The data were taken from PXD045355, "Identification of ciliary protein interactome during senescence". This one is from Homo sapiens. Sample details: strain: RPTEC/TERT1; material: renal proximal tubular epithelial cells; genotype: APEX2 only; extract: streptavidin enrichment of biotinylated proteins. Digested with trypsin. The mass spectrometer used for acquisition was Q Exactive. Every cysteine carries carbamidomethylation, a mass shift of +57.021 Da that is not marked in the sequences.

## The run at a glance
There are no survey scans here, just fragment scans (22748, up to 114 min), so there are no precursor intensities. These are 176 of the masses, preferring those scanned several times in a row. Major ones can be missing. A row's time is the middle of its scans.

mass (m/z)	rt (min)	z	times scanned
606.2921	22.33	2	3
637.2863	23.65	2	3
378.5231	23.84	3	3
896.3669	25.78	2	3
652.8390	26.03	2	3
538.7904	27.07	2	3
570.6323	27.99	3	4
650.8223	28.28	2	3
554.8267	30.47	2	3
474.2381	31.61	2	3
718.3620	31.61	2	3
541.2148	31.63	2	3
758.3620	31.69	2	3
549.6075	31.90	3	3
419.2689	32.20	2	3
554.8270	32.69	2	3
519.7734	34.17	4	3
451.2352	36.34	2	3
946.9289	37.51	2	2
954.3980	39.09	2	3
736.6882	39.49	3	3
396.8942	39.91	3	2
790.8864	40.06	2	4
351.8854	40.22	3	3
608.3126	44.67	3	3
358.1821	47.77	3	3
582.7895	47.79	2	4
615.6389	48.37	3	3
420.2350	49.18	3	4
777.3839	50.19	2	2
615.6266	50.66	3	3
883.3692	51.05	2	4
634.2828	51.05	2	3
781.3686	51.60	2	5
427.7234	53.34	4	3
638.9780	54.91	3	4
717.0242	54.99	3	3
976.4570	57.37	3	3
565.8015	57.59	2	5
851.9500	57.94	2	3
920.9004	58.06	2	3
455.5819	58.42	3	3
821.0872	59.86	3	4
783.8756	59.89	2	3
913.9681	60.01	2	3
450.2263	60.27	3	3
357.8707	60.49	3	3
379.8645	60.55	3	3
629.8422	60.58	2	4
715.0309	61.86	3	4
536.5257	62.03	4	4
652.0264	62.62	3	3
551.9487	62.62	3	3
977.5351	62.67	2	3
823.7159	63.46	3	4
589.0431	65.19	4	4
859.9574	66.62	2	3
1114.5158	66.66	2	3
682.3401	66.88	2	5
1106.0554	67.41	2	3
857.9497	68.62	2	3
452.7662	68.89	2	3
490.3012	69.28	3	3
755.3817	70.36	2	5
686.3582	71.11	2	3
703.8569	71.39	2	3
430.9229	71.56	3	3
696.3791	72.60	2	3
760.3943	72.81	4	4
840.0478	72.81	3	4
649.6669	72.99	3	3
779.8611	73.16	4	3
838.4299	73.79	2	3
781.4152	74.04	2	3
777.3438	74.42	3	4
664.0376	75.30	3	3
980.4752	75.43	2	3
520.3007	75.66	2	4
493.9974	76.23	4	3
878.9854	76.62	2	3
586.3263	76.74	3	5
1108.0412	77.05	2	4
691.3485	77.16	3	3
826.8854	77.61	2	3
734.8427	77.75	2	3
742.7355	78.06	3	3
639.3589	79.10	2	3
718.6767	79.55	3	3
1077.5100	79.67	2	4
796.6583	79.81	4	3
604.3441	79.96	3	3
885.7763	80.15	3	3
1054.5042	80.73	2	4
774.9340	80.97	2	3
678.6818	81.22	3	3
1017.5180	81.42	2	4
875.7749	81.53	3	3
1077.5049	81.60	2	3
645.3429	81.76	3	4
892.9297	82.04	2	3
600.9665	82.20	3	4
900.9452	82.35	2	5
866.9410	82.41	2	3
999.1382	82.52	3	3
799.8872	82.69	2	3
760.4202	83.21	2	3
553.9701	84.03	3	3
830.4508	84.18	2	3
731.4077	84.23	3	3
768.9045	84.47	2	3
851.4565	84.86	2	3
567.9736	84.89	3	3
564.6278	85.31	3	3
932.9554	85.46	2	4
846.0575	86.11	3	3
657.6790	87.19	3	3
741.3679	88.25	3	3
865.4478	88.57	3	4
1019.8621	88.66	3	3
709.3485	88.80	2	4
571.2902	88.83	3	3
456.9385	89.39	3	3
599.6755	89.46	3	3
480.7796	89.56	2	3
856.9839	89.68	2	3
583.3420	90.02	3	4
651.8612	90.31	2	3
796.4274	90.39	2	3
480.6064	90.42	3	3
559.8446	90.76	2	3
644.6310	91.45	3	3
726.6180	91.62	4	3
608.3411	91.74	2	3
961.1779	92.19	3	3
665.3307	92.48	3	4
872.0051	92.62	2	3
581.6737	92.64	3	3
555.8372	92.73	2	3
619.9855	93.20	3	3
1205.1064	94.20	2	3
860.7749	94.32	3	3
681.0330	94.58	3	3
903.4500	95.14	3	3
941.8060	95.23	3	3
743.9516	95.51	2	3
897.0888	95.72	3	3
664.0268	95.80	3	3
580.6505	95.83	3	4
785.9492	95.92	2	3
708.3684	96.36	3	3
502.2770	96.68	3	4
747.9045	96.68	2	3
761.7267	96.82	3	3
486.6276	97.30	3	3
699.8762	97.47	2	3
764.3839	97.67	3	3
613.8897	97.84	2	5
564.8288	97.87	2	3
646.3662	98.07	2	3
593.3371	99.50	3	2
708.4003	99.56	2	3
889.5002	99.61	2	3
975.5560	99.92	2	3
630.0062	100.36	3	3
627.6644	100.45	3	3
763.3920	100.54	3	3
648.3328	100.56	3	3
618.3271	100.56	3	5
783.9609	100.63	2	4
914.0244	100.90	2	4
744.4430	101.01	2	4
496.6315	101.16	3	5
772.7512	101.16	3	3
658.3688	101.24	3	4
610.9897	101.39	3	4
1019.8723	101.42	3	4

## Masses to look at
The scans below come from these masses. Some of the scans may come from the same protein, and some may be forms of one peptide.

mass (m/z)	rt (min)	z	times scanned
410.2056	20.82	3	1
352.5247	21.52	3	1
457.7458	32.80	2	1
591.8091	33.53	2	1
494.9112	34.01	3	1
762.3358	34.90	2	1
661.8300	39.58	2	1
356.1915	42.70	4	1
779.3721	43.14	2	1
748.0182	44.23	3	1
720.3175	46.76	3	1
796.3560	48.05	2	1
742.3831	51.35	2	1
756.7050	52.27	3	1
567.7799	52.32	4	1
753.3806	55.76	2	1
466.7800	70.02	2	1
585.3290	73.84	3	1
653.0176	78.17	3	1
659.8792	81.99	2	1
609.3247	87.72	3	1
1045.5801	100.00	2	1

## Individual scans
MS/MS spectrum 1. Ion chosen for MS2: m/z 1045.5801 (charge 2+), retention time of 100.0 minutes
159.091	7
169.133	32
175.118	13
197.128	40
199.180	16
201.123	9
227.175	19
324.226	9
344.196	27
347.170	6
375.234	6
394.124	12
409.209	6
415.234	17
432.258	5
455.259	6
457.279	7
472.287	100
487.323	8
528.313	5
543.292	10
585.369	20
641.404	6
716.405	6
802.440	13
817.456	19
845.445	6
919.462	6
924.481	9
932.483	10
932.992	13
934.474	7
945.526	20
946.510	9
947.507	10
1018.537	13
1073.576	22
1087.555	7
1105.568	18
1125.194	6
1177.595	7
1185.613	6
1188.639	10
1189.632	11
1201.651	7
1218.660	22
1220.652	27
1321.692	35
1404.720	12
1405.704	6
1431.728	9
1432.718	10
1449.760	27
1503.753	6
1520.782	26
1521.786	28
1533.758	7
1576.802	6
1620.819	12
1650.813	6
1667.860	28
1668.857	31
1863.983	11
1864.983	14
Call: LLPVFAQTFQQTMLPSIR
Match probability: 99%
Interpreted peaks:
159.091	7	?
169.133	32	internal PV-CO
175.118	13	y1+
197.128	40	internal PV
199.180	16	a2+
201.123	9	internal SI
227.175	19	b2+
324.226	9	b3+
344.196	27	internal PVF
347.170	6	internal FAQ
375.234	6	y3+
394.124	12	?
409.209	6	?
415.234	17	internal PVFA
432.258	5	?
455.259	6	y4-NH3+
457.279	7	internal LPVF
472.287	100	y4+
487.323	8	?
528.313	5	?
543.292	10	internal PVFAQ
585.369	20	y5+
641.404	6	b6+
716.405	6	y6+
802.440	13	?
817.456	19	y7+
845.445	6	?
919.462	6	?
924.481	9	?
932.483	10	y16++
932.992	13	y16++ 13C
934.474	7	?
945.526	20	y8+
946.510	9	?
947.507	10	?
1018.537	13	?
1073.576	22	y9+
1087.555	7	?
1105.568	18	?
1125.194	6	?
1177.595	7	?
1185.613	6	?
1188.639	10	?
1189.632	11	?
1201.651	7	?
1218.660	22	?
1220.652	27	y10+
1321.692	35	y11+
1404.720	12	?
1405.704	6	?
1431.728	9	y12-H2O+
1432.718	10	y12-NH3+
1449.760	27	y12+
1503.753	6	y13-NH3+
1520.782	26	y13+
1521.786	28	y13+ 13C
1533.758	7	?
1576.802	6	?
1620.819	12	?
1650.813	6	y14-NH3+
1667.860	28	y14+
1668.857	31	y14+ 13C
1863.983	11	y16+
1864.983	14	y16+ 13C

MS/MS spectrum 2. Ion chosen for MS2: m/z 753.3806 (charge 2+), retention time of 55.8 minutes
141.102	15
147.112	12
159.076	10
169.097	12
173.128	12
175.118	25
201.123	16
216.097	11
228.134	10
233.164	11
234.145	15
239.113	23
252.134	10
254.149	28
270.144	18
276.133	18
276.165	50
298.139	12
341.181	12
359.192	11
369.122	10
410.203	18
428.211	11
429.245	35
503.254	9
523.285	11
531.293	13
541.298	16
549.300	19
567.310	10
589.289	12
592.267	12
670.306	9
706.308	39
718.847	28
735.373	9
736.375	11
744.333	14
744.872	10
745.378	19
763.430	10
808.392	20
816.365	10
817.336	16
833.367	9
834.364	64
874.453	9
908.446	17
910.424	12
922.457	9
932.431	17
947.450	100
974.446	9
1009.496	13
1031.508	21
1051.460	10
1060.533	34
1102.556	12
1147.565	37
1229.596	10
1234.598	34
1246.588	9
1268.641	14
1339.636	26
Call: GTLSSIIQNNSDTR
Match probability: 99%
Interpreted peaks:
141.102	15	?
147.112	12	?
159.076	10	b2+
169.097	12	?
173.128	12	internal LS-CO
175.118	25	y1+
201.123	16	internal LS
216.097	11	?
228.134	10	?
233.164	11	?
234.145	15	?
239.113	23	?
252.134	10	?
254.149	28	b3-H2O+
270.144	18	?
276.133	18	?
276.165	50	y2+
298.139	12	?
341.181	12	b4-H2O+
359.192	11	b4+
369.122	10	?
410.203	18	?
428.211	11	b5-H2O+
429.245	35	?
503.254	9	?
523.285	11	?
531.293	13	?
541.298	16	b6-H2O+
549.300	19	?
567.310	10	?
589.289	12	?
592.267	12	y5+
670.306	9	?
706.308	39	y6+
718.847	28	?
735.373	9	?
736.375	11	?
744.333	14	?
744.872	10	precursor-NH3++
745.378	19	?
763.430	10	?
808.392	20	?
816.365	10	?
817.336	16	y7-NH3+
833.367	9	?
834.364	64	y7+
874.453	9	?
908.446	17	?
910.424	12	?
922.457	9	?
932.431	17	?
947.450	100	y8+
974.446	9	?
1009.496	13	?
1031.508	21	?
1051.460	10	?
1060.533	34	y9+
1102.556	12	?
1147.565	37	y10+
1229.596	10	?
1234.598	34	y11+
1246.588	9	?
1268.641	14	?
1339.636	26	?

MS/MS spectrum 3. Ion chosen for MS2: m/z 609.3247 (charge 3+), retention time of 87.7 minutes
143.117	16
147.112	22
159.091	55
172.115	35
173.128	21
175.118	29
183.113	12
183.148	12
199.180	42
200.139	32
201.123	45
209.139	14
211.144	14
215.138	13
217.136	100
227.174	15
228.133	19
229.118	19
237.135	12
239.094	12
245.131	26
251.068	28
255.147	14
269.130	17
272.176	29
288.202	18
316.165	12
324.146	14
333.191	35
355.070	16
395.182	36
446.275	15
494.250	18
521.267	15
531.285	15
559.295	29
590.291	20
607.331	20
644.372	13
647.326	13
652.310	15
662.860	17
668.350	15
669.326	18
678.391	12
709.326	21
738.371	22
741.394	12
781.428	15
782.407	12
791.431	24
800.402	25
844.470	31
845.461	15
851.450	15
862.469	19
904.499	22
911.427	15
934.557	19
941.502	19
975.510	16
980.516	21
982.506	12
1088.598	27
Call: MLAWHVLMGNQVIWK
Match probability: 99%
Interpreted peaks:
143.117	16	?
147.112	22	y1+
159.091	55	immonium W
172.115	35	?
173.128	21	?
175.118	29	?
183.113	12	?
183.148	12	?
199.180	42	?
200.139	32	?
201.123	45	?
209.139	14	?
211.144	14	?
215.138	13	?
217.136	100	a2+
227.174	15	?
228.133	19	?
229.118	19	?
237.135	12	?
239.094	12	?
245.131	26	b2+
251.068	28	?
255.147	14	?
269.130	17	?
272.176	29	?
288.202	18	?
316.165	12	b3+
324.146	14	?
333.191	35	y2+
355.070	16	?
395.182	36	internal AWH
446.275	15	y3+
494.250	18	internal AWHV
521.267	15	?
531.285	15	?
559.295	29	?
590.291	20	?
607.331	20	?
644.372	13	?
647.326	13	?
652.310	15	?
662.860	17	y11++
668.350	15	?
669.326	18	?
678.391	12	?
709.326	21	?
738.371	22	b6+
741.394	12	?
781.428	15	?
782.407	12	?
791.431	24	y13++
800.402	25	?
844.470	31	y7+
845.461	15	?
851.450	15	b7+
862.469	19	?
904.499	22	?
911.427	15	?
934.557	19	?
941.502	19	?
975.510	16	y8+
980.516	21	?
982.506	12	b8+
1088.598	27	y9+

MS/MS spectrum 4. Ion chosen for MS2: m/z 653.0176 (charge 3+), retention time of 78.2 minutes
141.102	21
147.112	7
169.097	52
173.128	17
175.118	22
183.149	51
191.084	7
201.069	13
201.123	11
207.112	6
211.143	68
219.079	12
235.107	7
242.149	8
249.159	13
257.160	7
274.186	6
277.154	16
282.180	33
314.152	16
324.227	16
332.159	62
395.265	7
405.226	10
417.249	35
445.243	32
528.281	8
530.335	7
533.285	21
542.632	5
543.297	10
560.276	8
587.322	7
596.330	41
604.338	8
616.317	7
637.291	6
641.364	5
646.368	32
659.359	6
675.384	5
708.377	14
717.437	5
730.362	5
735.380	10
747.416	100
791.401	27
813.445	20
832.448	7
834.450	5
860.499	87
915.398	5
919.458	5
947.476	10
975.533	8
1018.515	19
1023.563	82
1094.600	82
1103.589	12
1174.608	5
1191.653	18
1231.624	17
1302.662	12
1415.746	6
Call: MSLPLLAGGVADDINTNKK
Match probability: 99%
Interpreted peaks:
141.102	21	?
147.112	7	y1+
169.097	52	?
173.128	17	?
175.118	22	?
183.149	51	?
191.084	7	a2+
201.069	13	b2-H2O+
201.123	11	?
207.112	6	?
211.143	68	?
219.079	12	b2+
235.107	7	?
242.149	8	?
249.159	13	?
257.160	7	?
274.186	6	?
277.154	16	?
282.180	33	?
314.152	16	b3-H2O+
324.227	16	?
332.159	62	b3+
395.265	7	?
405.226	10	?
417.249	35	?
445.243	32	?
528.281	8	?
530.335	7	?
533.285	21	?
542.632	5	y16+++
543.297	10	?
560.276	8	?
587.322	7	?
596.330	41	?
604.338	8	y5+
616.317	7	y12++
637.291	6	?
641.364	5	?
646.368	32	?
659.359	6	?
675.384	5	?
708.377	14	y14++
717.437	5	?
730.362	5	?
735.380	10	?
747.416	100	?
791.401	27	?
813.445	20	y16++
832.448	7	y7+
834.450	5	?
860.499	87	?
915.398	5	?
919.458	5	?
947.476	10	y8+
975.533	8	?
1018.515	19	y9+
1023.563	82	?
1094.600	82	?
1103.589	12	?
1174.608	5	y11+
1191.653	18	?
1231.624	17	y12+
1302.662	12	y13+
1415.746	6	y14+

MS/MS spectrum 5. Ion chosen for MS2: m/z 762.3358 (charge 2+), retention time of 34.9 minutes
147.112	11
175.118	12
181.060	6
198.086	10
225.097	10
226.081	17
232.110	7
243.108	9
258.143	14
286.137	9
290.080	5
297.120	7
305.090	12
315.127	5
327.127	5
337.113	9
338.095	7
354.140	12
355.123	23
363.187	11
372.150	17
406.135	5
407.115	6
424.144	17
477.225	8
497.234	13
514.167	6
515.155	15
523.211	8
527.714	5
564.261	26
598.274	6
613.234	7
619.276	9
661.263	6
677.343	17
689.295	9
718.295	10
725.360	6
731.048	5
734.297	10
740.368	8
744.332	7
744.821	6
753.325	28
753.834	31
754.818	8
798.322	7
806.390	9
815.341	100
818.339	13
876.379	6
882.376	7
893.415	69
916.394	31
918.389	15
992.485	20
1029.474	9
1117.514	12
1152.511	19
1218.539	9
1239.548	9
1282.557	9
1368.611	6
Call: QNECVSEISNSEK
Match probability: 99%
Interpreted peaks:
147.112	11	y1+
175.118	12	?
181.060	6	?
198.086	10	?
225.097	10	b2-H2O+
226.081	17	b2-NH3+
232.110	7	?
243.108	9	b2+
258.143	14	y2-H2O+
286.137	9	?
290.080	5	internal EC
297.120	7	?
305.090	12	?
315.127	5	?
327.127	5	?
337.113	9	?
338.095	7	?
354.140	12	b3-H2O+
355.123	23	b3-NH3+
363.187	11	y3+
372.150	17	b3+
406.135	5	?
407.115	6	?
424.144	17	?
477.225	8	y4+
497.234	13	?
514.167	6	b4-H2O+
515.155	15	b4-NH3+
523.211	8	?
527.714	5	?
564.261	26	y5+
598.274	6	?
613.234	7	b5-H2O+
619.276	9	?
661.263	6	?
677.343	17	y6+
689.295	9	y12-H2O++
718.295	10	?
725.360	6	?
731.048	5	?
734.297	10	?
740.368	8	?
744.332	7	?
744.821	6	?
753.325	28	precursor-H2O++
753.834	31	?
754.818	8	?
798.322	7	?
806.390	9	y7+
815.341	100	?
818.339	13	?
876.379	6	?
882.376	7	?
893.415	69	y8+
916.394	31	?
918.389	15	?
992.485	20	y9+
1029.474	9	?
1117.514	12	?
1152.511	19	y10+
1218.539	9	?
1239.548	9	?
1282.557	9	?
1368.611	6	?

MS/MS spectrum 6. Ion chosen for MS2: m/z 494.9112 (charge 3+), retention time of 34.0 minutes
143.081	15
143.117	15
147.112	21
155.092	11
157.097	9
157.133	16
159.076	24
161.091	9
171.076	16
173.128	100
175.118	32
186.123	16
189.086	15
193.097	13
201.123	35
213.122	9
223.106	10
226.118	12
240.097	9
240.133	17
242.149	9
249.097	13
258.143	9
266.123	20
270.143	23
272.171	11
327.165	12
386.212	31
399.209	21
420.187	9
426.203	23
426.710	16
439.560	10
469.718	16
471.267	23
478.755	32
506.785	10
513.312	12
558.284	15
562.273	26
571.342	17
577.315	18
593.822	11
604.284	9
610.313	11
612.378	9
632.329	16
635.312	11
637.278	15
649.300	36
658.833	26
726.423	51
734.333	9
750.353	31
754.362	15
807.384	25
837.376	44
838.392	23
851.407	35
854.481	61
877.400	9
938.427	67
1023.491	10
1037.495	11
Call: TGVSTVTSTSYSHR
Match probability: 99%
Interpreted peaks:
143.081	15	?
143.117	15	?
147.112	21	?
155.092	11	?
157.097	9	?
157.133	16	?
159.076	24	b2+
161.091	9	?
171.076	16	?
173.128	100	?
175.118	32	y1+
186.123	16	?
189.086	15	?
193.097	13	?
201.123	35	?
213.122	9	?
223.106	10	?
226.118	12	?
240.097	9	?
240.133	17	b3-H2O+
242.149	9	?
249.097	13	?
258.143	9	b3+
266.123	20	?
270.143	23	?
272.171	11	?
327.165	12	b4-H2O+
386.212	31	?
399.209	21	y3+
420.187	9	?
426.203	23	?
426.710	16	?
439.560	10	?
469.718	16	y8++
471.267	23	?
478.755	32	?
506.785	10	?
513.312	12	?
558.284	15	?
562.273	26	y4+
571.342	17	?
577.315	18	?
593.822	11	?
604.284	9	y11-H2O++
610.313	11	?
612.378	9	?
632.329	16	?
635.312	11	?
637.278	15	?
649.300	36	y5+
658.833	26	?
726.423	51	?
734.333	9	?
750.353	31	y6+
754.362	15	?
807.384	25	?
837.376	44	y7+
838.392	23	?
851.407	35	?
854.481	61	?
877.400	9	?
938.427	67	y8+
1023.491	10	?
1037.495	11	y9+

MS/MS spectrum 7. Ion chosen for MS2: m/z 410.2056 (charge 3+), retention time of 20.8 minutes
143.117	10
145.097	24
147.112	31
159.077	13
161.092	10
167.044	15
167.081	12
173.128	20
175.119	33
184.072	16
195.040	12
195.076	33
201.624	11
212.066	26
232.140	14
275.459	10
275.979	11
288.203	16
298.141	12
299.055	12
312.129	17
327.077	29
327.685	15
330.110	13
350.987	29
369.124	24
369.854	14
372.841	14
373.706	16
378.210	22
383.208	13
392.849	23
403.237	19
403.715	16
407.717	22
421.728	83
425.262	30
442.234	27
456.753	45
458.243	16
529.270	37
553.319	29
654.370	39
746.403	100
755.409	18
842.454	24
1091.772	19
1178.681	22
Call: NNSASTTQHLR
Match probability: 99%
Interpreted peaks:
143.117	10	?
145.097	24	?
147.112	31	?
159.077	13	?
161.092	10	?
167.044	15	?
167.081	12	?
173.128	20	?
175.119	33	y1+
184.072	16	?
195.040	12	?
195.076	33	?
201.624	11	?
212.066	26	b2-NH3+
232.140	14	?
275.459	10	?
275.979	11	?
288.203	16	y2+
298.141	12	?
299.055	12	?
312.129	17	?
327.077	29	?
327.685	15	y5++
330.110	13	?
350.987	29	?
369.124	24	?
369.854	14	?
372.841	14	?
373.706	16	?
378.210	22	y6++
383.208	13	?
392.849	23	?
403.237	19	?
403.715	16	?
407.717	22	?
421.728	83	y7++
425.262	30	y3+
442.234	27	?
456.753	45	?
458.243	16	?
529.270	37	?
553.319	29	y4+
654.370	39	y5+
746.403	100	?
755.409	18	y6+
842.454	24	y7+
1091.772	19	?
1178.681	22	?

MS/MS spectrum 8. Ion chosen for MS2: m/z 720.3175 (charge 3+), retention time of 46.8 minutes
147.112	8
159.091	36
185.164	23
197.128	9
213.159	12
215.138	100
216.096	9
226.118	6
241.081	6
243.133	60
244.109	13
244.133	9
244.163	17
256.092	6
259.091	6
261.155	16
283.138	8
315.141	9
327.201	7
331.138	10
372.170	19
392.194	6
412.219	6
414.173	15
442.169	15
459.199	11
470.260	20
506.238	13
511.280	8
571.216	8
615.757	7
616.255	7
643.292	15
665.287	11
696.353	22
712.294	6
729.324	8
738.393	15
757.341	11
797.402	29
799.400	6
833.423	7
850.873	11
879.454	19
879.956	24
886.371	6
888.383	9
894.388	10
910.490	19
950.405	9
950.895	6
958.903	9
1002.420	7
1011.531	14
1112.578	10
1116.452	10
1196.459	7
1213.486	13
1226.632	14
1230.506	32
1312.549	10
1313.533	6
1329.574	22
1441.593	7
Call: LEESGWQVNNNMNHNMNK
Match probability: 99%
Interpreted peaks:
147.112	8	y1+
159.091	36	immonium W
185.164	23	?
197.128	9	?
213.159	12	?
215.138	100	a2+
216.096	9	?
226.118	6	?
241.081	6	internal EE-H2O
243.133	60	b2+
244.109	13	internal GW
244.133	9	y2-NH3+
244.163	17	?
256.092	6	?
259.091	6	internal EE
261.155	16	y2+
283.138	8	?
315.141	9	?
327.201	7	?
331.138	10	internal SGW
372.170	19	b3+
392.194	6	y3+
412.219	6	?
414.173	15	?
442.169	15	?
459.199	11	b4+
470.260	20	?
506.238	13	y4+
511.280	8	?
571.216	8	?
615.757	7	y10++
616.255	7	y10++ 13C
643.292	15	y5+
665.287	11	y11++
696.353	22	?
712.294	6	?
729.324	8	y12++
738.393	15	?
757.341	11	y6+
797.402	29	?
799.400	6	?
833.423	7	?
850.873	11	y14++
879.454	19	?
879.956	24	?
886.371	6	?
888.383	9	y7+
894.388	10	y15++
910.490	19	?
950.405	9	y16-NH3++
950.895	6	?
958.903	9	y16++
1002.420	7	y8+
1011.531	14	?
1112.578	10	?
1116.452	10	y9+
1196.459	7	?
1213.486	13	y10-NH3+
1226.632	14	?
1230.506	32	y10+
1312.549	10	y11-NH3+
1313.533	6	?
1329.574	22	y11+
1441.593	7	?

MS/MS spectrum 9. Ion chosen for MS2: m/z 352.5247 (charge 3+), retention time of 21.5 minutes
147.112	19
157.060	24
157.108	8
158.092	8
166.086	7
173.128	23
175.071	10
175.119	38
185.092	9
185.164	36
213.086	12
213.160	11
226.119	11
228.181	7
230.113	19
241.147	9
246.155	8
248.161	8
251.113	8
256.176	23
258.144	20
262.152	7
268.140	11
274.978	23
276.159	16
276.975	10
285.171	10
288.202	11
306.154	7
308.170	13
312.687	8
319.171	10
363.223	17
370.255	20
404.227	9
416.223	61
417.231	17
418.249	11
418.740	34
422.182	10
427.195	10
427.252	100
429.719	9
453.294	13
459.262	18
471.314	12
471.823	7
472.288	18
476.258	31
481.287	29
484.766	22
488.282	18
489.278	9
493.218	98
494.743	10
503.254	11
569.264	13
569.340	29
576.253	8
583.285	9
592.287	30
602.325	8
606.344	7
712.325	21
Call: SDQRPPVTR
Match probability: 99%
Interpreted peaks:
147.112	19	?
157.060	24	?
157.108	8	y1-H2O+
158.092	8	y1-NH3+
166.086	7	?
173.128	23	?
175.071	10	a2+
175.119	38	y1+
185.092	9	?
185.164	36	?
213.086	12	?
213.160	11	?
226.119	11	?
228.181	7	?
230.113	19	?
241.147	9	?
246.155	8	?
248.161	8	?
251.113	8	?
256.176	23	?
258.144	20	?
262.152	7	?
268.140	11	?
274.978	23	?
276.159	16	?
276.975	10	?
285.171	10	y5++
288.202	11	?
306.154	7	?
308.170	13	?
312.687	8	?
319.171	10	?
363.223	17	y6++
370.255	20	?
404.227	9	?
416.223	61	?
417.231	17	?
418.249	11	y7-H2O++
418.740	34	y7-NH3++
422.182	10	?
427.195	10	?
427.252	100	y7++
429.719	9	?
453.294	13	?
459.262	18	?
471.314	12	?
471.823	7	?
472.288	18	y4+
476.258	31	y8-NH3++
481.287	29	?
484.766	22	y8++
488.282	18	?
489.278	9	?
493.218	98	?
494.743	10	?
503.254	11	?
569.264	13	?
569.340	29	y5+
576.253	8	?
583.285	9	?
592.287	30	?
602.325	8	?
606.344	7	?
712.325	21	?

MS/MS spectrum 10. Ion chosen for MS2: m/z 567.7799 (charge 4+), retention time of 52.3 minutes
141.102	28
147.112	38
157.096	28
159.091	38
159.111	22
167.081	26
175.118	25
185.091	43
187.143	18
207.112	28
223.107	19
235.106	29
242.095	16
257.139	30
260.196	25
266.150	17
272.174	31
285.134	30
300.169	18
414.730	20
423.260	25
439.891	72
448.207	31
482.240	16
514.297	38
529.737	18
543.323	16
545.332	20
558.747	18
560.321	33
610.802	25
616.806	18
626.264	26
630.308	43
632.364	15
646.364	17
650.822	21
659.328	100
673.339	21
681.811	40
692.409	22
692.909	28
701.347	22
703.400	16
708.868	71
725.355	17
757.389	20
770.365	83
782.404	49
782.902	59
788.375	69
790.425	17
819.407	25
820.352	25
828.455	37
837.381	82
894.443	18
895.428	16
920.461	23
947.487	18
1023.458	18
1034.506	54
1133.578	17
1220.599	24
Call: KVDATDASYPSVNTCVHYLK
Match probability: 99%
Interpreted peaks:
141.102	28	?
147.112	38	y1+
157.096	28	?
159.091	38	?
159.111	22	?
167.081	26	?
175.118	25	?
185.091	43	?
187.143	18	?
207.112	28	?
223.107	19	?
235.106	29	?
242.095	16	?
257.139	30	?
260.196	25	y2+
266.150	17	?
272.174	31	?
285.134	30	?
300.169	18	?
414.730	20	?
423.260	25	y3+
439.891	72	y11+++
448.207	31	?
482.240	16	?
514.297	38	?
529.737	18	?
543.323	16	?
545.332	20	?
558.747	18	?
560.321	33	y4+
610.802	25	y10++
616.806	18	?
626.264	26	?
630.308	43	b6+
632.364	15	?
646.364	17	?
650.822	21	y11-NH3++
659.328	100	y11++
673.339	21	?
681.811	40	?
692.409	22	?
692.909	28	?
701.347	22	b7+
703.400	16	?
708.868	71	?
725.355	17	b14++
757.389	20	?
770.365	83	b8-H2O+
782.404	49	?
782.902	59	?
788.375	69	b8+
790.425	17	?
819.407	25	y6+
820.352	25	?
828.455	37	?
837.381	82	?
894.443	18	?
895.428	16	?
920.461	23	y7+
947.487	18	?
1023.458	18	?
1034.506	54	y8+
1133.578	17	y9+
1220.599	24	y10+

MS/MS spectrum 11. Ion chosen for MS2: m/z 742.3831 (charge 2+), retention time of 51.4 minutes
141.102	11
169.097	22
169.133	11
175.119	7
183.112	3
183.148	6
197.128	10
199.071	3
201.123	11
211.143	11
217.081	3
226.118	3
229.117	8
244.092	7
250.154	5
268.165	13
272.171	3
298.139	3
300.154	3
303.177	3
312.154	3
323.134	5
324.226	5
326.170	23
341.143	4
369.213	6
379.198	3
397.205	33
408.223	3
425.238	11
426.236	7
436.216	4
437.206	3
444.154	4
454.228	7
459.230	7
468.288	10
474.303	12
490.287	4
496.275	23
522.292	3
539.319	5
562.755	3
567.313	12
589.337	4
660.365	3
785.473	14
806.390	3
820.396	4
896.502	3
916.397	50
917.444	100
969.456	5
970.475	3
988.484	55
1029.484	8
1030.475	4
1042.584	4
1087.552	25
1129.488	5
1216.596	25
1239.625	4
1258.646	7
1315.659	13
Call: APVEVAPCADVVTR
Match probability: 99%
Interpreted peaks:
141.102	11	a2+
169.097	22	b2+
169.133	11	internal PV-CO
175.119	7	y1+
183.112	3	internal VT-H2O
183.148	6	?
197.128	10	internal PV
199.071	3	?
201.123	11	internal VT
211.143	11	?
217.081	3	?
226.118	3	?
229.117	8	internal VE
244.092	7	?
250.154	5	b3-H2O+
268.165	13	b3+
272.171	3	?
298.139	3	?
300.154	3	internal EVA
303.177	3	?
312.154	3	?
323.134	5	?
324.226	5	?
326.170	23	internal PVE
341.143	4	?
369.213	6	a4+
379.198	3	b4-H2O+
397.205	33	b4+
408.223	3	?
425.238	11	internal PVEV
426.236	7	?
436.216	4	?
437.206	3	?
444.154	4	internal PCAD
454.228	7	?
459.230	7	y8++
468.288	10	?
474.303	12	y4+
490.287	4	?
496.275	23	b5+
522.292	3	?
539.319	5	a6+
562.755	3	?
567.313	12	b6+
589.337	4	?
660.365	3	y6+
785.473	14	?
806.390	3	b8-H2O+
820.396	4	y7+
896.502	3	?
916.397	50	?
917.444	100	y8+
969.456	5	?
970.475	3	y9-H2O+
988.484	55	y9+
1029.484	8	?
1030.475	4	?
1042.584	4	?
1087.552	25	y10+
1129.488	5	?
1216.596	25	y11+
1239.625	4	?
1258.646	7	?
1315.659	13	y12+
Likely co-fragmented peptide: ENPLLPEEEEQR [z=2] - b2+ 244.092, y2+ 303.177, b3+ 341.143, b4+ 454.228, y7+ 916.397, y8+ 1029.484, y10+ 1239.625

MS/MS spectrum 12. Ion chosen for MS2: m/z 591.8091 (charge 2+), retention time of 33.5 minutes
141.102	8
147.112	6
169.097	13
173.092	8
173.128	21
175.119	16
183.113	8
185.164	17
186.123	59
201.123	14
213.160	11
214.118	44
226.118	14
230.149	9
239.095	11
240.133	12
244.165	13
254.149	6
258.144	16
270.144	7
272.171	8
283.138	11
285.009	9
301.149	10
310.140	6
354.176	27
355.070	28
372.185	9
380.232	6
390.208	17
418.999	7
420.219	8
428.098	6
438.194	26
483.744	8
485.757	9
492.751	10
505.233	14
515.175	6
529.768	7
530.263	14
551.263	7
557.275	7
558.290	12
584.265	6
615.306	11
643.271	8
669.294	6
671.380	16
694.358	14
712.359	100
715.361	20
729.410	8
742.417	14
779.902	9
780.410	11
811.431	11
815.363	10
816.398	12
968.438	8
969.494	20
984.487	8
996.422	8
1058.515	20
Call: NVSAVPGPADQK
Match probability: 99%
Interpreted peaks:
141.102	8	?
147.112	6	y1+
169.097	13	?
173.092	8	?
173.128	21	?
175.119	16	?
183.113	8	?
185.164	17	?
186.123	59	a2+
201.123	14	?
213.160	11	?
214.118	44	b2+
226.118	14	internal GPA
230.149	9	?
239.095	11	?
240.133	12	?
244.165	13	?
254.149	6	internal VPG
258.144	16	y2-NH3+
270.144	7	?
272.171	8	?
283.138	11	b3-H2O+
285.009	9	?
301.149	10	b3+
310.140	6	?
354.176	27	b4-H2O+
355.070	28	?
372.185	9	b4+
380.232	6	?
390.208	17	?
418.999	7	?
420.219	8	?
428.098	6	?
438.194	26	internal PGPAD
483.744	8	?
485.757	9	?
492.751	10	?
505.233	14	?
515.175	6	?
529.768	7	?
530.263	14	?
551.263	7	?
557.275	7	?
558.290	12	y5+
584.265	6	?
615.306	11	y6+
643.271	8	?
669.294	6	?
671.380	16	?
694.358	14	?
712.359	100	y7+
715.361	20	?
729.410	8	?
742.417	14	?
779.902	9	?
780.410	11	?
811.431	11	y8+
815.363	10	?
816.398	12	?
968.438	8	?
969.494	20	y10+
984.487	8	?
996.422	8	?
1058.515	20	?

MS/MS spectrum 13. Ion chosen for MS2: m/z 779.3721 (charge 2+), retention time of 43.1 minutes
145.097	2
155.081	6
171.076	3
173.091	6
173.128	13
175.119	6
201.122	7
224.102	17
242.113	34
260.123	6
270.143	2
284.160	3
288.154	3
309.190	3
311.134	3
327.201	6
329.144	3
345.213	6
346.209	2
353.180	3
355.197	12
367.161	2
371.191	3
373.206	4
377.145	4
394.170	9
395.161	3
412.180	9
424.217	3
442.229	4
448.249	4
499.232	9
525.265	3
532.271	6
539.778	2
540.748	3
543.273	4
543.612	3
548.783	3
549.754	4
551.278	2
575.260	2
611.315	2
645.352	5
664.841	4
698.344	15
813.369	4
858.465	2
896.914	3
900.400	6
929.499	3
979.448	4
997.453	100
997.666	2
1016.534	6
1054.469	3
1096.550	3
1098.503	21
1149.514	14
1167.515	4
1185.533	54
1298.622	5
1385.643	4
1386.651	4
Call: ATSISTPSDSYSSVR
Match probability: 99%
Interpreted peaks:
145.097	2	a2+
155.081	6	b2-H2O+
171.076	3	?
173.091	6	b2+
173.128	13	internal SI-CO
175.119	6	y1+
201.122	7	internal SI
224.102	17	?
242.113	34	b3-H2O+
260.123	6	b3+
270.143	2	internal SIS-H2O
284.160	3	?
288.154	3	internal SIS
309.190	3	?
311.134	3	?
327.201	6	?
329.144	3	?
345.213	6	a4+
346.209	2	?
353.180	3	?
355.197	12	b4-H2O+
367.161	2	?
371.191	3	?
373.206	4	b4+
377.145	4	?
394.170	9	?
395.161	3	?
412.180	9	?
424.217	3	?
442.229	4	b5-H2O+
448.249	4	y4+
499.232	9	y9++
525.265	3	?
532.271	6	?
539.778	2	?
540.748	3	y10-H2O++
543.273	4	b6-H2O+
543.612	3	?
548.783	3	?
549.754	4	y10++
551.278	2	?
575.260	2	?
611.315	2	y5+
645.352	5	?
664.841	4	?
698.344	15	y6+
813.369	4	y7+
858.465	2	?
896.914	3	?
900.400	6	y8+
929.499	3	?
979.448	4	y9-H2O+
997.453	100	y9+
997.666	2	?
1016.534	6	?
1054.469	3	?
1096.550	3	?
1098.503	21	y10+
1149.514	14	?
1167.515	4	y11-H2O+
1185.533	54	y11+
1298.622	5	y12+
1385.643	4	y13+
1386.651	4	y13+ 13C

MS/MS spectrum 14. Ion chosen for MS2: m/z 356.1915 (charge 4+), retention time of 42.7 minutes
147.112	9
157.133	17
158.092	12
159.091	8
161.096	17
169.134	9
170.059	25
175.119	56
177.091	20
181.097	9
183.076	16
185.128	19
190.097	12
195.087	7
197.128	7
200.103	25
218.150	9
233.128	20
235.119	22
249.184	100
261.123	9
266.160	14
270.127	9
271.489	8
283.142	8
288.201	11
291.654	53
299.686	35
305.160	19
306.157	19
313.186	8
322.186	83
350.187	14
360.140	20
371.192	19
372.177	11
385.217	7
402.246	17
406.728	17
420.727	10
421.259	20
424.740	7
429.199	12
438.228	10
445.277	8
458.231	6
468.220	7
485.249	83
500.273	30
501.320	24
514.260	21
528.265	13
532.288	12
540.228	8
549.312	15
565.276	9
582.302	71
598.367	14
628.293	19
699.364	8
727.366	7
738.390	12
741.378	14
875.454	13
Call: IAQPHHGVPYFR
Match probability: 99%
Interpreted peaks:
147.112	9	?
157.133	17	a2+
158.092	12	y1-NH3+
159.091	8	?
161.096	17	?
169.134	9	internal VP-CO
170.059	25	?
175.119	56	y1+
177.091	20	?
181.097	9	?
183.076	16	?
185.128	19	b2+
190.097	12	?
195.087	7	internal HG
197.128	7	internal VP
200.103	25	internal AQ
218.150	9	?
233.128	20	internal PY-CO
235.119	22	internal PH
249.184	100	?
261.123	9	internal PY
266.160	14	?
270.127	9	?
271.489	8	?
283.142	8	y4-NH3++
288.201	11	?
291.654	53	y4++
299.686	35	?
305.160	19	y2-NH3+
306.157	19	?
313.186	8	b3+
322.186	83	y2+
350.187	14	?
360.140	20	?
371.192	19	b7++
372.177	11	internal PHH
385.217	7	?
402.246	17	?
406.728	17	?
420.727	10	b8++
421.259	20	?
424.740	7	?
429.199	12	internal PHHG
438.228	10	y7++
445.277	8	?
458.231	6	?
468.220	7	y3-NH3+
485.249	83	y3+
500.273	30	?
501.320	24	?
514.260	21	?
528.265	13	internal PHHGV
532.288	12	?
540.228	8	?
549.312	15	?
565.276	9	y4-NH3+
582.302	71	y4+
598.367	14	?
628.293	19	?
699.364	8	?
727.366	7	?
738.390	12	y6+
741.378	14	b7+
875.454	13	y7+

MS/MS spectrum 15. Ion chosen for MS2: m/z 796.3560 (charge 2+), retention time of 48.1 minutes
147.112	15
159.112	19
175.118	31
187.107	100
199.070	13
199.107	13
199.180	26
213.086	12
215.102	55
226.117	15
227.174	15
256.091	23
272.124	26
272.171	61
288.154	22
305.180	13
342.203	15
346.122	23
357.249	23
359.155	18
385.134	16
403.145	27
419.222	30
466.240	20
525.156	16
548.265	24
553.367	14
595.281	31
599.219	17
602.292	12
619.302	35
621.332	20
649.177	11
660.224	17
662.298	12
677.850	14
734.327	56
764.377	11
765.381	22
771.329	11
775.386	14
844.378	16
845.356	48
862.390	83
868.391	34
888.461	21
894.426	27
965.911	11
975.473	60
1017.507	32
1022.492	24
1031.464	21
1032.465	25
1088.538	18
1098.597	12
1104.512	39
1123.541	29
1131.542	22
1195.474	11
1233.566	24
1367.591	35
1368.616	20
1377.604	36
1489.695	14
Call: DVGSEEIQDAENSAK
Match probability: 99%
Interpreted peaks:
147.112	15	y1+
159.112	19	?
175.118	31	?
187.107	100	a2+
199.070	13	?
199.107	13	?
199.180	26	?
213.086	12	?
215.102	55	b2+
226.117	15	?
227.174	15	?
256.091	23	?
272.124	26	b3+
272.171	61	?
288.154	22	y3-NH3+
305.180	13	y3+
342.203	15	?
346.122	23	internal SEE
357.249	23	?
359.155	18	b4+
385.134	16	?
403.145	27	internal GSEE
419.222	30	y4+
466.240	20	?
525.156	16	?
548.265	24	y5+
553.367	14	?
595.281	31	?
599.219	17	?
602.292	12	?
619.302	35	y6+
621.332	20	?
649.177	11	?
660.224	17	?
662.298	12	?
677.850	14	?
734.327	56	y7+
764.377	11	?
765.381	22	?
771.329	11	?
775.386	14	?
844.378	16	y8-H2O+
845.356	48	y8-NH3+
862.390	83	y8+
868.391	34	?
888.461	21	?
894.426	27	?
965.911	11	?
975.473	60	y9+
1017.507	32	?
1022.492	24	?
1031.464	21	?
1032.465	25	?
1088.538	18	?
1098.597	12	?
1104.512	39	y10+
1123.541	29	?
1131.542	22	?
1195.474	11	?
1233.566	24	?
1367.591	35	?
1368.616	20	?
1377.604	36	y13+
1489.695	14	?

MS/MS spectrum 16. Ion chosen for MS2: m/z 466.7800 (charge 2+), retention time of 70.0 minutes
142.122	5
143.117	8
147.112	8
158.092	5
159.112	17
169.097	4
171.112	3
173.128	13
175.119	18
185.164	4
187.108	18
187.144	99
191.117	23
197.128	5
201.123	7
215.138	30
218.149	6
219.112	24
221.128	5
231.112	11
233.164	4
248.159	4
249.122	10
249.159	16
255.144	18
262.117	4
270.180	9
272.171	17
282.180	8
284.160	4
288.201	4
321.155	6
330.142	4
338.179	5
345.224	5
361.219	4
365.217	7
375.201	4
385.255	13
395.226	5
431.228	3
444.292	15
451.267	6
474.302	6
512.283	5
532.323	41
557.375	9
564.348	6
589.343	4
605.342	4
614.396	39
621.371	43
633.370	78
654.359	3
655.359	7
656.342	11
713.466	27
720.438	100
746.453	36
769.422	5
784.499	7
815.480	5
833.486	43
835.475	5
Call: VSITFLPR
Match probability: 99%
Interpreted peaks:
142.122	5	?
143.117	8	?
147.112	8	?
158.092	5	y1-NH3+
159.112	17	a2+
169.097	4	b2-H2O+
171.112	3	?
173.128	13	?
175.119	18	y1+
185.164	4	?
187.108	18	b2+
187.144	99	?
191.117	23	?
197.128	5	?
201.123	7	?
215.138	30	?
218.149	6	?
219.112	24	?
221.128	5	?
231.112	11	?
233.164	4	?
248.159	4	?
249.122	10	?
249.159	16	?
255.144	18	y2-NH3+
262.117	4	?
270.180	9	?
272.171	17	y2+
282.180	8	b3-H2O+
284.160	4	?
288.201	4	?
321.155	6	?
330.142	4	?
338.179	5	?
345.224	5	?
361.219	4	?
365.217	7	y6-NH3++
375.201	4	?
385.255	13	y3+
395.226	5	?
431.228	3	?
444.292	15	?
451.267	6	?
474.302	6	?
512.283	5	?
532.323	41	y4+
557.375	9	?
564.348	6	?
589.343	4	?
605.342	4	?
614.396	39	?
621.371	43	?
633.370	78	y5+
654.359	3	?
655.359	7	?
656.342	11	?
713.466	27	?
720.438	100	?
746.453	36	y6+
769.422	5	?
784.499	7	?
815.480	5	y7-H2O+
833.486	43	y7+
835.475	5	?
Likely co-fragmented peptide: FAVGIVIGR [z=2] - b2+ 219.112, y3+ 345.224, b4+ 375.201, y4+ 444.292, y5+ 557.375, y6+ 614.396, y7+ 713.466, y8+ 784.499

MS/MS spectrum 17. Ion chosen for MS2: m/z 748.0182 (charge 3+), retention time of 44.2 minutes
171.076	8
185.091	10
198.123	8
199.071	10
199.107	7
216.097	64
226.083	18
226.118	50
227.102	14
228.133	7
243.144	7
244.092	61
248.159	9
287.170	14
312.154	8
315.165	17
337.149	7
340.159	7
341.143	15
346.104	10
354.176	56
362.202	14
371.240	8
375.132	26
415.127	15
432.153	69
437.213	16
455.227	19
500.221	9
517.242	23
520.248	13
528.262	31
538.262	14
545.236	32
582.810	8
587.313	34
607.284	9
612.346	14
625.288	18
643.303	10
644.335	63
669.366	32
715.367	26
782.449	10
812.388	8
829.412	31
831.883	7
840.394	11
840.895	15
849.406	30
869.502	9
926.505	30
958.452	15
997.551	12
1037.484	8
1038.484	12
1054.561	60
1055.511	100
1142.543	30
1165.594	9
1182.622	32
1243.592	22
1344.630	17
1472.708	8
Call: NEMGIPQQTTSPENAGPQNTK
Match probability: 99%
Interpreted peaks:
171.076	8	?
185.091	10	internal SP
198.123	8	internal PQ-CO
199.071	10	?
199.107	7	internal PE-CO
216.097	64	a2+
226.083	18	b2-H2O+
226.118	50	internal PQ
227.102	14	internal PE
228.133	7	?
243.144	7	?
244.092	61	b2+
248.159	9	y2+
287.170	14	?
312.154	8	?
315.165	17	?
337.149	7	?
340.159	7	internal PQN
341.143	15	internal PEN
346.104	10	?
354.176	56	internal PQQ
362.202	14	y3+
371.240	8	?
375.132	26	b3+
415.127	15	b4-NH3+
432.153	69	b4+
437.213	16	?
455.227	19	internal PQQT
500.221	9	?
517.242	23	a5+
520.248	13	?
528.262	31	y10++
538.262	14	?
545.236	32	b5+
582.810	8	?
587.313	34	y5+
607.284	9	?
612.346	14	?
625.288	18	?
643.303	10	internal PQQTTS
644.335	63	y6+
669.366	32	?
715.367	26	y7+
782.449	10	?
812.388	8	y8-NH3+
829.412	31	y8+
831.883	7	?
840.394	11	y16-H2O++
840.895	15	y16-NH3++
849.406	30	y16++
869.502	9	?
926.505	30	?
958.452	15	y9+
997.551	12	?
1037.484	8	?
1038.484	12	y10-NH3+
1054.561	60	?
1055.511	100	y10+
1142.543	30	y11+
1165.594	9	?
1182.622	32	?
1243.592	22	y12+
1344.630	17	y13+
1472.708	8	?

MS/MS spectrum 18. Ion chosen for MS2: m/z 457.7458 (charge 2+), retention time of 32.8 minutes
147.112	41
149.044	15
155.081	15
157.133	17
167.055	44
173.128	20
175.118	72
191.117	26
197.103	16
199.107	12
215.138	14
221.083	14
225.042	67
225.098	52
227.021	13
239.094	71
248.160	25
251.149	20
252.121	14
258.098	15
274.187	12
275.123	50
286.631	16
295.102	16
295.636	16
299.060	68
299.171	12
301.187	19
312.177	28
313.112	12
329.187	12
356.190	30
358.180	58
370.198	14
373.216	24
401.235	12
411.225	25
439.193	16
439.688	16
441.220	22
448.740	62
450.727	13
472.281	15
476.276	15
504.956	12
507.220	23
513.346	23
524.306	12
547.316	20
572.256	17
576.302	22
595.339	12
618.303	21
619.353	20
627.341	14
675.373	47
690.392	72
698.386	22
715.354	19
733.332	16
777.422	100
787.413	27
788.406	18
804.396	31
Call: HSAFVPTR
Match probability: 99%
Interpreted peaks:
147.112	41	?
149.044	15	?
155.081	15	?
157.133	17	?
167.055	44	?
173.128	20	?
175.118	72	y1+
191.117	26	?
197.103	16	a2+
199.107	12	?
215.138	14	?
221.083	14	?
225.042	67	?
225.098	52	b2+
227.021	13	?
239.094	71	?
248.160	25	?
251.149	20	?
252.121	14	?
258.098	15	?
274.187	12	?
275.123	50	?
286.631	16	?
295.102	16	?
295.636	16	?
299.060	68	?
299.171	12	?
301.187	19	?
312.177	28	?
313.112	12	?
329.187	12	?
356.190	30	y3-NH3+
358.180	58	?
370.198	14	?
373.216	24	y3+
401.235	12	?
411.225	25	?
439.193	16	?
439.688	16	?
441.220	22	?
448.740	62	precursor-H2O++
450.727	13	?
472.281	15	y4+
476.276	15	?
504.956	12	?
507.220	23	?
513.346	23	?
524.306	12	?
547.316	20	?
572.256	17	?
576.302	22	?
595.339	12	?
618.303	21	?
619.353	20	y5+
627.341	14	?
675.373	47	?
690.392	72	y6+
698.386	22	?
715.354	19	?
733.332	16	?
777.422	100	y7+
787.413	27	?
788.406	18	?
804.396	31	?

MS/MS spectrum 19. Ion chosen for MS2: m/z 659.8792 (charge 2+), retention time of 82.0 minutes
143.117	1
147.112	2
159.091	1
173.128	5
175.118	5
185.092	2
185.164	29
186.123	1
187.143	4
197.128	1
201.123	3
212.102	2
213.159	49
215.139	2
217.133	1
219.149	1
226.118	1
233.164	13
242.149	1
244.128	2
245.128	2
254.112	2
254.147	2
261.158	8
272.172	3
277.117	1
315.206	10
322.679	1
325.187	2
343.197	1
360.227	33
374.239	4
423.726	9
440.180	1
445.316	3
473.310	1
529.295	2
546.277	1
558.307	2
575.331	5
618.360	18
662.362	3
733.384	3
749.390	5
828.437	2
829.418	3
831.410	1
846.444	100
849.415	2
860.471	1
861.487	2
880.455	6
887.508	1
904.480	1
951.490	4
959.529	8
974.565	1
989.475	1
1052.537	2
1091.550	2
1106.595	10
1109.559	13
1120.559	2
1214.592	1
Call: VLFIPSSPGVFR
Match probability: 99%
Interpreted peaks:
143.117	1	?
147.112	2	?
159.091	1	?
173.128	5	?
175.118	5	y1+
185.092	2	internal PS
185.164	29	a2+
186.123	1	?
187.143	4	?
197.128	1	?
201.123	3	?
212.102	2	?
213.159	49	b2+
215.139	2	?
217.133	1	?
219.149	1	?
226.118	1	?
233.164	13	internal LF-CO
242.149	1	?
244.128	2	?
245.128	2	?
254.112	2	?
254.147	2	internal PGV
261.158	8	internal LF
272.172	3	?
277.117	1	?
315.206	10	?
322.679	1	y6-H2O++
325.187	2	?
343.197	1	?
360.227	33	b3+
374.239	4	internal LFI
423.726	9	y8++
440.180	1	?
445.316	3	a4+
473.310	1	b4+
529.295	2	?
546.277	1	?
558.307	2	y5-NH3+
575.331	5	y5+
618.360	18	?
662.362	3	y6+
733.384	3	?
749.390	5	y7+
828.437	2	y8-H2O+
829.418	3	y8-NH3+
831.410	1	?
846.444	100	y8+
849.415	2	?
860.471	1	?
861.487	2	?
880.455	6	?
887.508	1	?
904.480	1	?
951.490	4	?
959.529	8	y9+
974.565	1	?
989.475	1	?
1052.537	2	?
1091.550	2	?
1106.595	10	y10+
1109.559	13	?
1120.559	2	?
1214.592	1	?

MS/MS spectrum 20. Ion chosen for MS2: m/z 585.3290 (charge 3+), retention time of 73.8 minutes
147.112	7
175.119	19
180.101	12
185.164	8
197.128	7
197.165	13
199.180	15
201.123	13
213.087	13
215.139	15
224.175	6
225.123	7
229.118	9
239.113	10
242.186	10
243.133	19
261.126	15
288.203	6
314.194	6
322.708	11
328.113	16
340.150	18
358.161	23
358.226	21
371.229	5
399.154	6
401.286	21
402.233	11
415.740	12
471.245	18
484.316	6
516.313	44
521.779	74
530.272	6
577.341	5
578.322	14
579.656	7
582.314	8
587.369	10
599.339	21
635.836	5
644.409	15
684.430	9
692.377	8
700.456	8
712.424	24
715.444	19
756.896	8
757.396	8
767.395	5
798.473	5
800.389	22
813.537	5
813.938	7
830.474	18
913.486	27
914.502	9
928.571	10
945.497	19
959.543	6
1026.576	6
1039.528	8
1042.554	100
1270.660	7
Call: KLELDIPDDAKDLIR
Match probability: 99%
Interpreted peaks:
147.112	7	?
175.119	19	y1+
180.101	12	?
185.164	8	?
197.128	7	?
197.165	13	?
199.180	15	?
201.123	13	internal LD-CO
213.087	13	internal PD
215.139	15	internal LE-CO
224.175	6	b2-H2O+
225.123	7	internal LE-H2O
229.118	9	internal LD
239.113	10	?
242.186	10	b2+
243.133	19	internal LE
261.126	15	?
288.203	6	y2+
314.194	6	y5-NH3++
322.708	11	y5++
328.113	16	internal PDD
340.150	18	internal ELD-H2O
358.161	23	internal ELD
358.226	21	y6++
371.229	5	b3+
399.154	6	internal PDDA
401.286	21	y3+
402.233	11	?
415.740	12	y7++
471.245	18	internal LELD
484.316	6	b4+
516.313	44	y4+
521.779	74	y9++
530.272	6	?
577.341	5	?
578.322	14	y10++
579.656	7	precursor-NH3+++
582.314	8	b5-NH3+
587.369	10	?
599.339	21	b5+
635.836	5	y11++
644.409	15	y5+
684.430	9	a6+
692.377	8	y12++
700.456	8	?
712.424	24	b6+
715.444	19	y6+
756.896	8	y13++
757.396	8	y13++ 13C
767.395	5	?
798.473	5	?
800.389	22	?
813.537	5	?
813.938	7	?
830.474	18	y7+
913.486	27	?
914.502	9	?
928.571	10	?
945.497	19	y8+
959.543	6	?
1026.576	6	?
1039.528	8	b9+
1042.554	100	y9+
1270.660	7	y11+

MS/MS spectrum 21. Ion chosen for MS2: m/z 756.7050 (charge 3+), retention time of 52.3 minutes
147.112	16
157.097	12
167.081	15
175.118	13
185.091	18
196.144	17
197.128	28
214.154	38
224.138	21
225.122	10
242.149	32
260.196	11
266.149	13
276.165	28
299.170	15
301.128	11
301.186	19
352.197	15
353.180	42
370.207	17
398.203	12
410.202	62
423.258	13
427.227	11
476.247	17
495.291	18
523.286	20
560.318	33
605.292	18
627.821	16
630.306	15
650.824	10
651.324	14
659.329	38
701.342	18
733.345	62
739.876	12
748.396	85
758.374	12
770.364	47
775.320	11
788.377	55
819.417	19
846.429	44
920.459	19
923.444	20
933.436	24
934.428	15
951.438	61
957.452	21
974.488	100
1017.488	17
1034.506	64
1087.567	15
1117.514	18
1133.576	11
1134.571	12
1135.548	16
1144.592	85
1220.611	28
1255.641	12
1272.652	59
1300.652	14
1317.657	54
Same neutral mass as scan 10, in a different charge state and at about the same time. Shared peaks include that scan's y3+, y4+, y6+, y7+, y8+, y9+, y10+ and y11++.
Call: KVDATDASYPSVNTCVHYLK
Match probability: 99%
Interpreted peaks:
147.112	16	y1+
157.097	12	?
167.081	15	?
175.118	13	?
185.091	18	?
196.144	17	?
197.128	28	?
214.154	38	?
224.138	21	?
225.122	10	?
242.149	32	?
260.196	11	y2+
266.149	13	?
276.165	28	?
299.170	15	?
301.128	11	?
301.186	19	?
352.197	15	?
353.180	42	?
370.207	17	?
398.203	12	internal PSVN
410.202	62	?
423.258	13	y3+
427.227	11	?
476.247	17	?
495.291	18	?
523.286	20	?
560.318	33	y4+
605.292	18	?
627.821	16	?
630.306	15	b6+
650.824	10	y11-NH3++
651.324	14	y11-NH3++ 13C
659.329	38	y11++
701.342	18	b7+
733.345	62	?
739.876	12	?
748.396	85	?
758.374	12	?
770.364	47	b8-H2O+
775.320	11	?
788.377	55	b8+
819.417	19	y6+
846.429	44	?
920.459	19	y7+
923.444	20	a9+
933.436	24	b9-H2O+
934.428	15	?
951.438	61	b9+
957.452	21	?
974.488	100	?
1017.488	17	y8-NH3+
1034.506	64	y8+
1087.567	15	?
1117.514	18	b11-H2O+
1133.576	11	y9+
1134.571	12	y9+ 13C
1135.548	16	?
1144.592	85	?
1220.611	28	y10+
1255.641	12	?
1272.652	59	?
1300.652	14	?
1317.657	54	y11+

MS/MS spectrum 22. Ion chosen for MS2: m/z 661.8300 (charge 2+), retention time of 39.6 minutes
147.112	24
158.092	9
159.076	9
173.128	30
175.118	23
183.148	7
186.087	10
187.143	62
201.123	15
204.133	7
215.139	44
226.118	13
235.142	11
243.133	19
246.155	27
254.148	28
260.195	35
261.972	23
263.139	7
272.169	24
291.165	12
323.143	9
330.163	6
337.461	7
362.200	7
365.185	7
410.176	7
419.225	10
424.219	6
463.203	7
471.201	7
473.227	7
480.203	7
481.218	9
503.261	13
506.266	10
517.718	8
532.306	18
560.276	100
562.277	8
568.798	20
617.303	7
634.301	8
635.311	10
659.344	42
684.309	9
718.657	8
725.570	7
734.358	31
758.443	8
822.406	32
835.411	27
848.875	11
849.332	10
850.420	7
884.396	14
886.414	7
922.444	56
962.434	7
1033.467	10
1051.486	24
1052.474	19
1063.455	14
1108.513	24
Call: ASLESTSDLGASGK
Match probability: 90%
Interpreted peaks:
147.112	24	y1+
158.092	9	?
159.076	9	b2+
173.128	30	?
175.118	23	?
183.148	7	?
186.087	10	?
187.143	62	?
201.123	15	?
204.133	7	y2+
215.139	44	?
226.118	13	?
235.142	11	?
243.133	19	?
246.155	27	?
254.148	28	b3-H2O+
260.195	35	?
261.972	23	?
263.139	7	?
272.169	24	?
291.165	12	y3+
323.143	9	?
330.163	6	internal SLE
337.461	7	?
362.200	7	y4+
365.185	7	?
410.176	7	?
419.225	10	y5+
424.219	6	?
463.203	7	?
471.201	7	?
473.227	7	?
480.203	7	?
481.218	9	?
503.261	13	?
506.266	10	?
517.718	8	?
532.306	18	y6+
560.276	100	?
562.277	8	?
568.798	20	?
617.303	7	y13-H2O++
634.301	8	?
635.311	10	?
659.344	42	?
684.309	9	?
718.657	8	?
725.570	7	?
734.358	31	y8+
758.443	8	?
822.406	32	?
835.411	27	y9+
848.875	11	?
849.332	10	?
850.420	7	?
884.396	14	?
886.414	7	b9-H2O+
922.444	56	y10+
962.434	7	?
1033.467	10	y11-H2O+
1051.486	24	y11+
1052.474	19	?
1063.455	14	?
1108.513	24	?

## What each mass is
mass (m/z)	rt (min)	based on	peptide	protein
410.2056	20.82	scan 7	NNSASTTQHLR	CEP192
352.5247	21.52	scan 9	SDQRPPVTR	INPP4A
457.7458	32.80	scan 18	HSAFVPTR	IRS1
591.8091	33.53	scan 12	NVSAVPGPADQK	ALMS1
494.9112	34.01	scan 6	TGVSTVTSTSYSHR	ALMS1
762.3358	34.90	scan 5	QNECVSEISNSEK	CEP192
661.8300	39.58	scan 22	ASLESTSDLGASGK	CEP192
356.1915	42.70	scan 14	IAQPHHGVPYFR	DLGAP5
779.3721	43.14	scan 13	ATSISTPSDSYSSVR	CEP192
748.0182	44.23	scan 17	NEMGIPQQTTSPENAGPQNTK	DLGAP5
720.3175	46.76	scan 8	LEESGWQVNNNMNHNMNK	DLGAP5
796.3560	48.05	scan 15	DVGSEEIQDAENSAK	ALMS1
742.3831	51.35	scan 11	APVEVAPCADVVTR	CEP192
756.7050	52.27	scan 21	KVDATDASYPSVNTCVHYLK	HECTD1
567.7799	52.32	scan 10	KVDATDASYPSVNTCVHYLK	HECTD1
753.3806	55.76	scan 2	GTLSSIIQNNSDTR	CEP192
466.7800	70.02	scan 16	VSITFLPR	CEP192
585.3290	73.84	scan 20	KLELDIPDDAKDLIR	DLGAP5
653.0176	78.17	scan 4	MSLPLLAGGVADDINTNKK	DLGAP5
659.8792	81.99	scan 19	VLFIPSSPGVFR	CEP192
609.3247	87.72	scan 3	MLAWHVLMGNQVIWK	FLCN
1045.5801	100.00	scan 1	LLPVFAQTFQQTMLPSIR	HECTD1

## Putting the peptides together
- Scans 1, 10 and 21: 2 peptides of E3 ubiquitin-protein ligase HECTD1 (HECTD1, Q9ULT8). These scans cover residues 524-541 and 2565-2584 of its 2610 residues.
- Scans 2, 5, 7, 11, 13, 16, 19 and 22: 8 peptides of Centrosomal protein of 192 kDa (CEP192, Q8TEP8). These scans cover residues 897-911, 936-948, 1102-1115, 1446-1457, 1555-1568, 1791-1801, 2079-2092 and 2350-2357 of its 2537 residues.
- Scans 4, 8, 14, 17 and 20: 5 peptides of Disks large-associated protein 5 (DLGAP5, Q15398). These scans cover residues 423-434, 454-468, 530-547, 652-672 and 724-742 of its 846 residues.
- Scans 6, 12 and 15: 3 peptides of Centrosome-associated protein ALMS1 (ALMS1, Q8TCU4). These scans cover residues 1312-1323, 1796-1809 and 2243-2257 of its 4168 residues.